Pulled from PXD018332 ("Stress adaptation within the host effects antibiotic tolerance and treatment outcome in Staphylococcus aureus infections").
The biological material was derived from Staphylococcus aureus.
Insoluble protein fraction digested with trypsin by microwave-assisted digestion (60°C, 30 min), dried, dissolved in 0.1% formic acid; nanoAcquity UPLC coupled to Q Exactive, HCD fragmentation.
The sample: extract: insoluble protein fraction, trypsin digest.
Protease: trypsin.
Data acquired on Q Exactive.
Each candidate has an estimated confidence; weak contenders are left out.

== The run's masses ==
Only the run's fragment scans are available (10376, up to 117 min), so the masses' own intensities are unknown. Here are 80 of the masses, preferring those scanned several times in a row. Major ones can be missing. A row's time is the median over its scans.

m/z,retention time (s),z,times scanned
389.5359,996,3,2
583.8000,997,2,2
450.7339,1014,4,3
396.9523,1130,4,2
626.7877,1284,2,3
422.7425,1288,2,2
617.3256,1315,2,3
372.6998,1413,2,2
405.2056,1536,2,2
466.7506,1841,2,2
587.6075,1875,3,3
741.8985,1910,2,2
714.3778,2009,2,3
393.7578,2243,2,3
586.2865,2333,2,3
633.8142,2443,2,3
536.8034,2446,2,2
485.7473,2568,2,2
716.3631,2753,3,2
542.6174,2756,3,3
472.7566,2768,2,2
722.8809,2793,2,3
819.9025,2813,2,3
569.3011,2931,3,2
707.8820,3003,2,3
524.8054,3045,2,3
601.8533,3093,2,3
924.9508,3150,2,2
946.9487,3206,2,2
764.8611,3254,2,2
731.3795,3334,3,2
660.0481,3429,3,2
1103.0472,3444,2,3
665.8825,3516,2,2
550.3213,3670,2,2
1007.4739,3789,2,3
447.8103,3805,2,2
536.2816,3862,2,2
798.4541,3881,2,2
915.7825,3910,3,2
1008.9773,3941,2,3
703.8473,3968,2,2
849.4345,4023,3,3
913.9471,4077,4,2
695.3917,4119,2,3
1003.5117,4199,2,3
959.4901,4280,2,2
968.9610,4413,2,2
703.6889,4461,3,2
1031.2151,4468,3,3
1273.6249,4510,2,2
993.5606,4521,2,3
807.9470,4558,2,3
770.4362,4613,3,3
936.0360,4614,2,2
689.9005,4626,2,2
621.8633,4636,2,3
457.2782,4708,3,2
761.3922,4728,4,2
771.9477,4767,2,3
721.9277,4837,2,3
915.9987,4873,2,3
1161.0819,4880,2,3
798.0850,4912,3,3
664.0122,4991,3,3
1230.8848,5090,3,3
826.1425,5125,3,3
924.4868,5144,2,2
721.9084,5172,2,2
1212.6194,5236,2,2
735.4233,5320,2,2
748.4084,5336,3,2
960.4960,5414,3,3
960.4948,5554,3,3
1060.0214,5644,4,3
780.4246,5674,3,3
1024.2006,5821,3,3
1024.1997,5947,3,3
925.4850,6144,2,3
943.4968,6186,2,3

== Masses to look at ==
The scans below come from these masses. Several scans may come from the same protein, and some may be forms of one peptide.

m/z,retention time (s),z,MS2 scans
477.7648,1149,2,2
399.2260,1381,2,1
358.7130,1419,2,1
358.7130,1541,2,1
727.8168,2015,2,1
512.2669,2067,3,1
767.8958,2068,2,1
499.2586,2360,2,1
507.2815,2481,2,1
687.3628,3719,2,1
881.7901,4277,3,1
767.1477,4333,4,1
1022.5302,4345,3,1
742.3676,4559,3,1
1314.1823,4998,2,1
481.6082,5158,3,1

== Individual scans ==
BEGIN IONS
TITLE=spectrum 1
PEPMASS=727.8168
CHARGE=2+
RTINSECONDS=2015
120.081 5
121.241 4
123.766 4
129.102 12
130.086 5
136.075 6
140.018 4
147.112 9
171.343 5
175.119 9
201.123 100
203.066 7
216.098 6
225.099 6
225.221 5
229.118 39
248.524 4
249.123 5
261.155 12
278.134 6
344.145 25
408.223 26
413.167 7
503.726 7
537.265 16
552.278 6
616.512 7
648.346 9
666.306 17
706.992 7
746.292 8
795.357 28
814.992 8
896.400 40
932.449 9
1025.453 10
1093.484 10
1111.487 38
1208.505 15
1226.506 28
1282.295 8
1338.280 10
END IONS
Peaks accounted for:
  147.112 y1+ +K
  261.155 y2+ +N
  408.223 y3+ +F
  537.265 y4+ +E
  666.306 y5+ +E
  795.357 y6+ +E
  896.400 y7+ +T
  1111.487 y9+ +SQ
  1226.506 y10+ +D
  229.118 b2+ +DL
  344.145 b3+ +D
  129.102 y1-H2O+
  130.086 y1-NH3+
  503.726 y8-H2O++
  1093.484 y9-H2O+
  1208.505 y10-H2O+
  413.167 b4-H2O+
  201.123 a2+
  203.066 internal DS
  216.098 internal SQ
  120.081 F immonium
Best match: DLDSQTEEEFNK
Reliability: 99%
From: Type I restriction enzyme SauMu50ORF195P endonuclease subunit (hsdR, Q99X26)

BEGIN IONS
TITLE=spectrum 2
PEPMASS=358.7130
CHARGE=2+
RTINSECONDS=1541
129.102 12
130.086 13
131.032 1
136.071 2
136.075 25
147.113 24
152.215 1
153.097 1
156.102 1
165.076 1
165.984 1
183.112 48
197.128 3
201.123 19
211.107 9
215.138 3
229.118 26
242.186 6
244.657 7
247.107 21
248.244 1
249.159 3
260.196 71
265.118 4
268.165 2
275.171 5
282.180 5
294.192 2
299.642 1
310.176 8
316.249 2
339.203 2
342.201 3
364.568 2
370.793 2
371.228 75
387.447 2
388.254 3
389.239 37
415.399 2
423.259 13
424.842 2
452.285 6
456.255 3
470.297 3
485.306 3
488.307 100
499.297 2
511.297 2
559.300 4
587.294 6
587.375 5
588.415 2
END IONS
Peaks accounted for: -
Best match: no reliable match
Several fragments fit a peptide of similar m/z: LREGMPIGAK (3+), giving y1+ 147.113, y3+ 275.171, y4+ 388.254, b4+ 456.255, y5+ 485.306, b5+ 587.294

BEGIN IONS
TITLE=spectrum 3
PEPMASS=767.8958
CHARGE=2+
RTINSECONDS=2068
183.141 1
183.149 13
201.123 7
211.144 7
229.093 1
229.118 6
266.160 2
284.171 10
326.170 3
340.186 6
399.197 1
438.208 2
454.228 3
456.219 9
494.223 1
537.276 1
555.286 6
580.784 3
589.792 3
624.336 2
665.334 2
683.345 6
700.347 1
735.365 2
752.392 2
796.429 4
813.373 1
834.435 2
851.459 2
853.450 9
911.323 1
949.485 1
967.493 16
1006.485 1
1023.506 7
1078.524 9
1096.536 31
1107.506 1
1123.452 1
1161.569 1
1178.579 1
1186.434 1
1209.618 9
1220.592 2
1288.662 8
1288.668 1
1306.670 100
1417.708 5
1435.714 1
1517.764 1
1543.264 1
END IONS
Peaks accounted for:
  284.171 y2+ +HK
  399.197 y3+ +D
  456.219 y4+ +G
  555.286 y5+ +V
  683.345 y6+ +Q
  796.429 y7+ +L
  853.450 y8+ +G
  967.493 y9+ +N
  1096.536 y10+ +E
  1209.618 y11+ +I
  1306.670 y12+ +P
  1435.714 y13+ +E
  229.118 b2+ +VE
  326.170 b3+ +P
  266.160 y2-H2O+
  438.208 y4-H2O+
  537.276 y5-H2O+
  665.334 y6-H2O+
  949.485 y9-H2O+
  1078.524 y10-H2O+
  1288.662 y12-H2O+
  1417.708 y13-H2O+
  834.435 b8-H2O+
  201.123 a2+
  183.149 internal PI-CO
  211.144 internal PI
  340.186 internal EPI
  454.228 internal PIEN
  624.336 internal PIENGL
Best match: VEPIENGLQVGDHK
Reliability: 99%
From: Glyceraldehyde-3-phosphate dehydrogenase 2 (gapA2, P64180)

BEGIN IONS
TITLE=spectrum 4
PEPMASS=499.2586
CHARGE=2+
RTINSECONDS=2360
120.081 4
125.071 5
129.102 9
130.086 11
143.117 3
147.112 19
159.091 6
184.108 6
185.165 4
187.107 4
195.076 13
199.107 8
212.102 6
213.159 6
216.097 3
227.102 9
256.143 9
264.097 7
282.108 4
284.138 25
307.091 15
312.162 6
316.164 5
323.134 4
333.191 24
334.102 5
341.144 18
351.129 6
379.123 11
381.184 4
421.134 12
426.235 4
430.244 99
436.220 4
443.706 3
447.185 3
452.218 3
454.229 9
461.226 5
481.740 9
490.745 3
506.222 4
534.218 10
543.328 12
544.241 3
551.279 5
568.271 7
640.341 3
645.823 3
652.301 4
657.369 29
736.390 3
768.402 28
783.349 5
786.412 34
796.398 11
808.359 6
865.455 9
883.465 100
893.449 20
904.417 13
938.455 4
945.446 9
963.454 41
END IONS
Peaks accounted for:
  147.112 y1+ +K
  333.191 y2+ +W
  430.244 y3+ +P
  543.328 y4+ +L
  657.369 y5+ +N
  786.412 y6+ +E
  883.465 y7+ +P
  212.102 b2+ +NP
  341.144 b3+ +E
  568.271 b5+ +NL
  129.102 y1-H2O+
  130.086 y1-NH3+
  316.164 y2-NH3+
  640.341 y5-NH3+
  768.402 y6-H2O+
  865.455 y7-H2O+
  195.076 b2-NH3+
  323.134 b3-H2O+
  184.108 a2+
  490.745 parent-NH3++
  199.107 internal PE-CO
  227.102 internal PE
  256.143 internal PW-CO
  284.138 internal PW
  454.229 internal PENL
  551.279 internal PENLP
  159.091 W immonium
Best match: NPENLPWK
Reliability: 99%
From: Glyceraldehyde-3-phosphate dehydrogenase 2 (gapA2, P64180)

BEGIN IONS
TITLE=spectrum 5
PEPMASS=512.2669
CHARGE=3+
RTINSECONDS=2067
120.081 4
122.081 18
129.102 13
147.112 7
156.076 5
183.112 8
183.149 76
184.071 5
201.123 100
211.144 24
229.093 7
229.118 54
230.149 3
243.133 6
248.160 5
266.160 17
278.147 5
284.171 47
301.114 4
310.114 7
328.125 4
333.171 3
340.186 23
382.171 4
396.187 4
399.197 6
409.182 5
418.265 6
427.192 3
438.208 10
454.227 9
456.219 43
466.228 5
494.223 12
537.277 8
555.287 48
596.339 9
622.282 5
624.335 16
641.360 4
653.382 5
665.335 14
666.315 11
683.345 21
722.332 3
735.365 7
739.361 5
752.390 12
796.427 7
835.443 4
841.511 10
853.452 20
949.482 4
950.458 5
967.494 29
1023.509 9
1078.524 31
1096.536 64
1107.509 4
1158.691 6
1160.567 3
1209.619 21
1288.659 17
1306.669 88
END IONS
Same neutral mass as scan 3, at another charge and at about the same time. The peaks in common include scan 3's y5+, y6+, y7+, y8+, y9+, y10+, y11+ and y12+.
Peaks accounted for:
  147.112 y1+ +K
  284.171 y2+ +H
  399.197 y3+ +D
  456.219 y4+ +G
  555.287 y5+ +V
  278.147 y5++
  683.345 y6+ +Q
  796.427 y7+ +L
  853.452 y8+ +G
  967.494 y9+ +N
  1096.536 y10+ +E
  1209.619 y11+ +I
  1306.669 y12+ +P
  229.118 b2+ +VE
  739.361 b7+
  129.102 y1-H2O+
  266.160 y2-H2O+
  382.171 y3-NH3+
  438.208 y4-H2O+
  537.277 y5-H2O+
  665.335 y6-H2O+
  666.315 y6-NH3+
  333.171 y6-H2O++
  835.443 y8-H2O+
  949.482 y9-H2O+
  950.458 y9-NH3+
  1078.524 y10-H2O+
  1288.659 y12-H2O+
  722.332 b7-NH3+
  201.123 a2+
  183.149 internal PI-CO
  211.144 internal PI
  243.133 internal IE
  301.114 internal ENG
  310.114 internal GDH
  340.186 internal EPI
  409.182 internal VGDH
  454.227 internal PIEN
  624.335 internal PIENGL
Best match: VEPIENGLQVGDHK
Reliability: 99%
From: Glyceraldehyde-3-phosphate dehydrogenase 2 (gapA2, P64180)

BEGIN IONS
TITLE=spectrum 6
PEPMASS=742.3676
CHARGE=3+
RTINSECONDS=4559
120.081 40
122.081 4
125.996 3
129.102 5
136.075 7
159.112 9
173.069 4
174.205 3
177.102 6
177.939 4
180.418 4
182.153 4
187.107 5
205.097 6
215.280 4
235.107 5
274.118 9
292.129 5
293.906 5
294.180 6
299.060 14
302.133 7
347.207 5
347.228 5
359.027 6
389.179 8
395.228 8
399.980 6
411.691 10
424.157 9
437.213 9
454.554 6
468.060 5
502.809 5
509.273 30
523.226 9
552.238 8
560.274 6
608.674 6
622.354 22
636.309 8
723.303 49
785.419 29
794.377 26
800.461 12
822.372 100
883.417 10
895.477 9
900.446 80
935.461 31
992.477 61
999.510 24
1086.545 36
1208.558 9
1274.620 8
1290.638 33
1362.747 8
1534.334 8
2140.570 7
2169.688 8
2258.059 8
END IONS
Peaks accounted for:
  294.180 y2+ +FK
  395.228 y3+ +T
  509.273 y4+ +N
  622.354 y5+ +I
  785.419 y6+ +Y
  900.446 y7+ +D
  999.510 y8+ +V
  1086.545 y9+ +S
  1290.638 y11+ +GF
  437.213 b4+
  552.238 b5+ +D
  723.303 b7+ +GN
  822.372 b8+ +V
  411.691 b8++
  935.461 b9+ +L
  992.477 b10+ +G
  129.102 y1-H2O+
  883.417 y7-NH3+
  1208.558 b12-H2O+
  794.377 a8+
  159.112 internal SV-CO
  177.102 internal GF-CO
  187.107 internal SV
  205.097 internal GF
  235.107 internal FS
  274.118 internal GFS-H2O
  292.129 internal GFS
  302.133 internal SVD
  424.157 internal HDGN
  120.081 F immonium
  136.075 Y immonium
Best match: DAIHDGNVLGFSVDYINTFK
Reliability: 99%
From: Type I restriction enzyme SauMu50ORF195P endonuclease subunit (hsdR, Q99X26)

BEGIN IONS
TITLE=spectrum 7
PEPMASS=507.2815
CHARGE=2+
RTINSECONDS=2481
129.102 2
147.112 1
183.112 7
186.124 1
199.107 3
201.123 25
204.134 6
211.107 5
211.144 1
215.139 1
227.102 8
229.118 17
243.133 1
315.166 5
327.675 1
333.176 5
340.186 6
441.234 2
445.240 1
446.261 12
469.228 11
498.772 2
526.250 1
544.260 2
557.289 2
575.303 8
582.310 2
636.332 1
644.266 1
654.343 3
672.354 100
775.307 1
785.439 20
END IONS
Peaks accounted for:
  147.112 y1+ +K
  204.134 y2+ +G
  333.176 y3+ +E
  446.261 y4+ +L
  575.303 y5+ +E
  672.354 y6+ +P
  785.439 y7+ +L
  229.118 b2+ +EV
  129.102 y1-H2O+
  186.124 y2-H2O+
  315.166 y3-H2O+
  557.289 y5-H2O+
  654.343 y6-H2O+
  327.675 y6-H2O++
  211.107 b2-H2O+
  201.123 a2+
  199.107 internal PE-CO
  211.144 internal LP
  215.139 internal EL-CO
  227.102 internal PE
  243.133 internal EL
  340.186 internal LPE
  469.228 internal PELE
  526.250 internal PELEG
Best match: EVLPELEGK
Reliability: 99%
From: Glyceraldehyde-3-phosphate dehydrogenase 2 (gapA2, P64180)

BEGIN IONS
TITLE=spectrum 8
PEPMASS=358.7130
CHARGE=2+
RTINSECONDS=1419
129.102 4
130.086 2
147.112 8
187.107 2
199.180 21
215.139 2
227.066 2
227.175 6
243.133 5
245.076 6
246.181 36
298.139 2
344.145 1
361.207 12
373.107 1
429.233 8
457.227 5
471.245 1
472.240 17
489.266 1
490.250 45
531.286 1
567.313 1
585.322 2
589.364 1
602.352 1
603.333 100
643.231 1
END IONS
Peaks accounted for: -
Best match: not identified

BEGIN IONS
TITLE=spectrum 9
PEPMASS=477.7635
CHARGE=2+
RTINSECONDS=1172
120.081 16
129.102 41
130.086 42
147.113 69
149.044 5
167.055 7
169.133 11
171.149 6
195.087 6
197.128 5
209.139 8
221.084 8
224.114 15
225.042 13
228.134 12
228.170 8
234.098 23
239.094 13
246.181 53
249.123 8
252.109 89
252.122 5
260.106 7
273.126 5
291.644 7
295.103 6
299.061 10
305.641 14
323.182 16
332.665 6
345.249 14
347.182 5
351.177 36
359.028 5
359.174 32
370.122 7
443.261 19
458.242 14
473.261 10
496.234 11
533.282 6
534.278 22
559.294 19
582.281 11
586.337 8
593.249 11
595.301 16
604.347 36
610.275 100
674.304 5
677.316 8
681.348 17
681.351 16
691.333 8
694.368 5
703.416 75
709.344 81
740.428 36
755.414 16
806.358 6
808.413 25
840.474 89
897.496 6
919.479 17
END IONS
Peaks accounted for:
  147.113 y1+ +K
  246.181 y2+ +V
  345.249 y3+ +V
  604.347 y5+ +QM
  703.416 y6+ +V
  840.474 y7+ +H
  897.496 y8+ +G
  252.109 b3+ +GGH
  351.177 b4+ +V
  610.275 b6+ +QM
  305.641 b6++
  709.344 b7+ +V
  808.413 b8+ +V
  129.102 y1-H2O+
  130.086 y1-NH3+
  228.170 y2-H2O+
  234.098 b3-H2O+
  593.249 b6-NH3+
  691.333 b7-H2O+
  224.114 a3+
  323.182 a4+
  582.281 a6+
  681.348 a7+
  195.087 internal GH
  228.134 internal VQ
  260.106 internal QM
  359.174 internal VQM
  458.242 internal VQMV
  496.234 internal HVQM
Best match: GGHVQMVVK
Reliability: 99%
From: Glyceraldehyde-3-phosphate dehydrogenase 2 (gapA2, P64180)

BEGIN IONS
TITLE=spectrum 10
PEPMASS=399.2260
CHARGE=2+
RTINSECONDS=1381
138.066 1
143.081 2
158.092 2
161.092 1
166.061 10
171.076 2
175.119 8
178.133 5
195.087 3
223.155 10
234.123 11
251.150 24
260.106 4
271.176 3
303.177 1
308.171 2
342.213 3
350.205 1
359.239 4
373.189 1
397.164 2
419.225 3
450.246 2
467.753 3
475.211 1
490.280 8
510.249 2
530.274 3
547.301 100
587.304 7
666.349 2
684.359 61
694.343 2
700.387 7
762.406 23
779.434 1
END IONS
Peaks accounted for:
  175.119 y1+ +R
  359.239 y3+ +AL
  490.280 y4+ +M
  547.301 y5+ +G
  684.359 y6+ +H
  251.150 b2+ +LH
  308.171 b3+ +G
  510.249 b5+ +MA
  158.092 y1-NH3+
  271.176 y2-NH3+
  342.213 y3-NH3+
  530.274 y5-NH3+
  223.155 a2+
  195.087 internal HG
  260.106 internal GMA
  373.189 internal GMAL
  397.164 internal HGMA
Best match: LHGMALR
Reliability: 99%
From: Glyceraldehyde-3-phosphate dehydrogenase 2 (gapA2, P64180)

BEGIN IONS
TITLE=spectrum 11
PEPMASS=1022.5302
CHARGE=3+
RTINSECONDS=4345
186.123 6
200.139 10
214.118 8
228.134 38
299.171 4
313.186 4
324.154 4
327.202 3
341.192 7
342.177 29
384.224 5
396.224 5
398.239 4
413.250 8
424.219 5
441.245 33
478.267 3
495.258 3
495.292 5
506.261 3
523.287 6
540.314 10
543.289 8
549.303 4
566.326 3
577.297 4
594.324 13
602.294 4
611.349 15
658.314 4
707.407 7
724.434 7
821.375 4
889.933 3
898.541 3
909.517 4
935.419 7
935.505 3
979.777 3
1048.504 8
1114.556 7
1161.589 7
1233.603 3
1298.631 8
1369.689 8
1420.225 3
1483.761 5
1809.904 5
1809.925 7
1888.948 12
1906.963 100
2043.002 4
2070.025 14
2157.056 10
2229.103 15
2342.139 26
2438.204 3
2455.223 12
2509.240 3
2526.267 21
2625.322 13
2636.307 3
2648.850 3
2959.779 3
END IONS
Peaks accounted for:
  341.192 y3+ +HGK
  543.289 y5+ +TT
  658.314 y6+ +D
  821.375 y7+ +Y
  935.419 y8+ +N
  1048.504 y9+ +I
  1161.589 y10+ +L
  1369.689 y12+ +AH
  1809.904 y16+
  1906.963 y17+ +P
  2070.025 y18+ +Y
  2157.056 y19+ +S
  1114.556 y20++ +A
  2342.139 y21+ +N
  2455.223 y22+ +I
  2526.267 y23+ +A
  2625.322 y24+ +V
  228.134 b2+ +NL
  342.177 b3+ +N
  441.245 b4+ +V
  540.314 b5+ +V
  611.349 b6+ +A
  724.434 b7+ +I
  909.517 b9+ +NA
  186.123 y2-H2O+
  1888.948 y17-H2O+
  2438.204 y22-NH3+
  2509.240 y23-NH3+
  424.219 b4-NH3+
  523.287 b5-NH3+
  594.324 b6-NH3+
  707.407 b7-NH3+
  200.139 a2+
  413.250 a4+
  214.118 internal NV
  299.171 internal AIN
  313.186 internal NVV
  324.154 internal PPE
  327.202 internal LNV
  384.224 internal NVVA
  398.239 internal VAIN
Best match: NLNVVAINASYPPETIAHLINYDTTHGK
Reliability: 99%
From: Glyceraldehyde-3-phosphate dehydrogenase 2 (gapA2, P64180)

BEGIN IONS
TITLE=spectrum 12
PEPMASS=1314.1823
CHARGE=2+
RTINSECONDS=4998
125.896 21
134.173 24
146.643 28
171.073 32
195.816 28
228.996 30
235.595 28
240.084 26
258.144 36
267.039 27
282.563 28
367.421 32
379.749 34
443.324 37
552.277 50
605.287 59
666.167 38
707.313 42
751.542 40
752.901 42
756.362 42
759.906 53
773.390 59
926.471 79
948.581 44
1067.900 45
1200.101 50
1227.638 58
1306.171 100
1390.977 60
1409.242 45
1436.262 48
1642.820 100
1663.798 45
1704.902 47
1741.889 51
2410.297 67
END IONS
Peaks accounted for:
  605.287 y5+
  926.471 y8+ +HAI
  1227.638 y11+ +TTV
  1642.820 y15+
  1741.889 y16+ +V
  773.390 b7+
  258.144 y2-NH3+
  552.277 b5-NH3+
  756.362 b7-NH3+
Best match: VLNNQFGIVNGLMTTVHAITNDQK
Reliability: 90%
From: Glyceraldehyde-3-phosphate dehydrogenase 2 (gapA2, P64180)

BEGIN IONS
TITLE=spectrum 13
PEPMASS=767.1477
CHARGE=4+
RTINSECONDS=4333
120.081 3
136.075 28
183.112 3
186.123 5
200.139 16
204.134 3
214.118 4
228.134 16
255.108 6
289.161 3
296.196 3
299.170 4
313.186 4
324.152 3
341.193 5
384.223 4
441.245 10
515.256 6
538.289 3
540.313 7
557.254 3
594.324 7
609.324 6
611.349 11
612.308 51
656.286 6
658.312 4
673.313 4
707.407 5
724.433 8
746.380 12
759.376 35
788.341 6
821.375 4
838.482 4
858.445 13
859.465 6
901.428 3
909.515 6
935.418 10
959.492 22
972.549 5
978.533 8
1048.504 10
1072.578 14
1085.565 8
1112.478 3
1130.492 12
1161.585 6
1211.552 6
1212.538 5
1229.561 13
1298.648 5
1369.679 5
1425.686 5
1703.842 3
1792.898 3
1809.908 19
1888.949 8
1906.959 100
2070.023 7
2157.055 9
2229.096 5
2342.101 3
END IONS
Same neutral mass as scan 11, in a different charge state and at about the same time. Recurring here: scan 11's y8+, y9+, y10+, y12+, y16+, y17+, y18+ and y19+.
Peaks accounted for:
  204.134 y2+ +GK
  341.193 y3+ +H
  658.312 y6+ +DTT
  821.375 y7+ +Y
  935.418 y8+ +N
  1048.504 y9+ +I
  1161.585 y10+ +L
  1298.648 y11+ +H
  1369.679 y12+ +A
  1809.908 y16+
  1906.959 y17+ +P
  2070.023 y18+ +Y
  2157.055 y19+ +S
  228.134 b2+ +NL
  441.245 b4+ +NV
  540.313 b5+ +V
  611.349 b6+ +A
  724.433 b7+ +I
  838.482 b8+ +N
  909.515 b9+ +A
  186.123 y2-H2O+
  1888.949 y17-H2O+
  594.324 b6-NH3+
  707.407 b7-NH3+
  978.533 b10-H2O+
  200.139 a2+
  214.118 internal NV
  299.170 internal AIN
  313.186 internal NVV
  324.152 internal PPE
  384.223 internal NVVA
  538.289 internal PPETI
  609.324 internal PPETIA
  136.075 Y immonium
Best match: NLNVVAINASYPPETIAHLINYDTTHGK
Reliability: 99%
From: Glyceraldehyde-3-phosphate dehydrogenase 2 (gapA2, P64180)

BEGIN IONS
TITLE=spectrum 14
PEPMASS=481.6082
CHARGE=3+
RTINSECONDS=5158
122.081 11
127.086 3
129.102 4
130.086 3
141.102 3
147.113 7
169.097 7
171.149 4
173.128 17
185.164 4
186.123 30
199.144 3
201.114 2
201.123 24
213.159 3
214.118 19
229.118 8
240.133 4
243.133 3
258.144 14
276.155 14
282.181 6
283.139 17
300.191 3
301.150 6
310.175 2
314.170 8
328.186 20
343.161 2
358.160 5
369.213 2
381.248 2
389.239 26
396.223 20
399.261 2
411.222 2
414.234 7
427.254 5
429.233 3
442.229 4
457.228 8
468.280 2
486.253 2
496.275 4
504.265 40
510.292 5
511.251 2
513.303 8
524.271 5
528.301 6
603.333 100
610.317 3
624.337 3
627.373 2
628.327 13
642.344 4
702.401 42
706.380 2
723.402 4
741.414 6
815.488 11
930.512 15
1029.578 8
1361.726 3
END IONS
Peaks accounted for:
  147.113 y1+ +K
  276.155 y2+ +E
  389.239 y3+ +L
  504.265 y4+ +D
  603.333 y5+ +V
  702.401 y6+ +V
  815.488 y7+ +L
  930.512 y8+ +D
  1029.578 y9+ +V
  214.118 b2+ +NV
  301.150 b3+ +S
  414.234 b4+ +L
  513.303 b5+ +V
  628.327 b6+ +D
  741.414 b7+ +L
  129.102 y1-H2O+
  130.086 y1-NH3+
  258.144 y2-H2O+
  486.253 y4-H2O+
  283.139 b3-H2O+
  396.223 b4-H2O+
  496.275 b5-NH3+
  610.317 b6-H2O+
  723.402 b7-H2O+
  186.123 a2+
  171.149 internal VV-CO
  173.128 internal SL-CO
  185.164 internal LV-CO
  199.144 internal VV
  201.123 internal SL
  213.159 internal LV
  229.118 internal DL
  243.133 internal LE
  282.181 internal VSL-H2O
  300.191 internal VSL
  314.170 internal VVD
  328.186 internal LVD
  358.160 internal DLE
  399.261 internal VSLV
  427.254 internal VDLV
  457.228 internal VDLE
Best match: NVSLVDLVVDLEK
Reliability: 99%
From: Glyceraldehyde-3-phosphate dehydrogenase 2 (gapA2, P64180)

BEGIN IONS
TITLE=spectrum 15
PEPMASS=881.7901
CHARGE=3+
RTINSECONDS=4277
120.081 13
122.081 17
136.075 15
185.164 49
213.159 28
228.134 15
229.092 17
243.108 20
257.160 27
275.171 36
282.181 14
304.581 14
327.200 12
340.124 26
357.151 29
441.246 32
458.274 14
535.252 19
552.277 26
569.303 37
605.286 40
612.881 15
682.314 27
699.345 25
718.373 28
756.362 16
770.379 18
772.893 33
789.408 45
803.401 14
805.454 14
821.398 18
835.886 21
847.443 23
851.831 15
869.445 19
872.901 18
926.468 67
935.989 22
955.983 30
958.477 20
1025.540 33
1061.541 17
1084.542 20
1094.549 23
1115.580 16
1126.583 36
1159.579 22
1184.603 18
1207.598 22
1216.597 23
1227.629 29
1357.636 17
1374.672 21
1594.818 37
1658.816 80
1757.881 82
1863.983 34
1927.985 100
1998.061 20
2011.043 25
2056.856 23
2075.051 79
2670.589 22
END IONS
Compared with scan 12, this peptide measures about 16.00 Da heavier. The peaks in common include that scan's y5+, y8+ and y11+. Shifted by that mass: that scan's y15+ to 1658.816, y16+ to 1757.881.
Peaks accounted for:
  275.171 y2+ +QK
  605.286 y5+ +TND
  718.373 y6+ +I
  789.408 y7+ +A
  926.468 y8+ +H
  1025.540 y9+ +V
  1126.583 y10+ +T
  1227.629 y11+ +T
  1374.672 y12+ +M[+15.9949]
  772.893 y14++ +GL
  1658.816 y15+ +N
  1757.881 y16+ +V
  935.989 y17++ +I
  1927.985 y18+ +G
  2075.051 y19+ +F
  213.159 b2+ +VL
  327.200 b3+ +N
  441.246 b4+ +N
  569.303 b5+ +Q
  257.160 y2-H2O+
  1357.636 y12-NH3+
  1594.818 y15-CH4SO+
  821.398 y15-NH3++
  1863.983 y18-CH4SO+
  955.983 y18-NH3++
  1207.598 y22-NH3++
  552.277 b5-NH3+
  699.345 b6-NH3+
  756.362 b7-NH3+
  869.445 b8-NH3+
  185.164 a2+
  228.134 internal LN
  229.092 internal NN
  243.108 internal NQ
  357.151 internal NNQ
  120.081 F immonium
Best match: VLNNQFGIVNGLM[+15.9949]TTVHAITNDQK
Reliability: 99%
From: Glyceraldehyde-3-phosphate dehydrogenase 2 (gapA2, P64180)

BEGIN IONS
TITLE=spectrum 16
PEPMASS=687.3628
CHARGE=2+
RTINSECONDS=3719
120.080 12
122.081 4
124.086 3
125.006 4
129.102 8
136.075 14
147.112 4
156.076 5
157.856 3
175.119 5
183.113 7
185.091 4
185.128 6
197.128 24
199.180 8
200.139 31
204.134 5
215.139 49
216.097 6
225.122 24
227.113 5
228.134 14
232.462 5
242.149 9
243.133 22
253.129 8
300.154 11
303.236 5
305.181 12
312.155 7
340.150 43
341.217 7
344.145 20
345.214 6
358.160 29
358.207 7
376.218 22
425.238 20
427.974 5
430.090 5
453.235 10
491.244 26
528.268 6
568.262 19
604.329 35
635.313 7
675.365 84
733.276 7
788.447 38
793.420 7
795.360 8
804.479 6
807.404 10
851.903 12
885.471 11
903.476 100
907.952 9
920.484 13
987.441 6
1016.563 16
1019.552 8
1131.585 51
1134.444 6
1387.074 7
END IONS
Peaks accounted for:
  147.112 y1+ +K
  204.134 y2+ +G
  305.181 y3+ +T
  376.218 y4+ +A
  491.244 y5+ +D
  604.329 y6+ +I
  675.365 y7+ +A
  788.447 y8+ +I
  903.476 y9+ +D
  1016.563 y10+ +I
  1131.585 y11+ +D
  243.133 b2+ +EL
  358.160 b3+ +D
  129.102 y1-H2O+
  358.207 y4-H2O+
  885.471 y9-H2O+
  225.122 b2-H2O+
  340.150 b3-H2O+
  453.235 b4-H2O+
  568.262 b5-H2O+
  215.139 a2+
  185.128 internal IA
  300.154 internal DIA
  344.145 internal DID
Best match: ELDIDIAIDATGK
Reliability: 99%
From: Glyceraldehyde-3-phosphate dehydrogenase 2 (gapA2, P64180)

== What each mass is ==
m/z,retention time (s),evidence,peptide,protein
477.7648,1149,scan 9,GGHVQMVVK,gapA2
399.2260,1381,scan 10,LHGMALR,gapA2
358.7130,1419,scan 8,not assigned,-
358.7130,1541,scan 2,not assigned,-
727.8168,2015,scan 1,DLDSQTEEEFNK,hsdR
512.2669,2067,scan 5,VEPIENGLQVGDHK,gapA2
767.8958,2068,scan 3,VEPIENGLQVGDHK,gapA2
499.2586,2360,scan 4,NPENLPWK,gapA2
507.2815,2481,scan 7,EVLPELEGK,gapA2
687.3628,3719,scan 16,ELDIDIAIDATGK,gapA2
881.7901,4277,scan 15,VLNNQFGIVNGLM[+15.9949]TTVHAITNDQK,gapA2
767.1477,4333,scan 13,NLNVVAINASYPPETIAHLINYDTTHGK,gapA2
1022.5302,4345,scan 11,NLNVVAINASYPPETIAHLINYDTTHGK,gapA2
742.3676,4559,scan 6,DAIHDGNVLGFSVDYINTFK,hsdR
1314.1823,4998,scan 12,VLNNQFGIVNGLMTTVHAITNDQK,gapA2
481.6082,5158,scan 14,NVSLVDLVVDLEK,gapA2

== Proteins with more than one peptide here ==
- Scans 1 and 6: 2 peptides of Type I restriction enzyme SauMu50ORF195P endonuclease subunit (hsdR, Q99X26). These scans cover residues 301-312 and 428-447 of its 929 residues.
- Scans 3, 4, 5, 7, 9, 10, 11, 12, 13, 14, 15 and 16: 9 peptides of Glyceraldehyde-3-phosphate dehydrogenase 2 (gapA2, P64180). These scans cover residues 26-53, 58-71, 79-99, 125-133, 164-187, 219-234 and 239-251 of its 341 residues.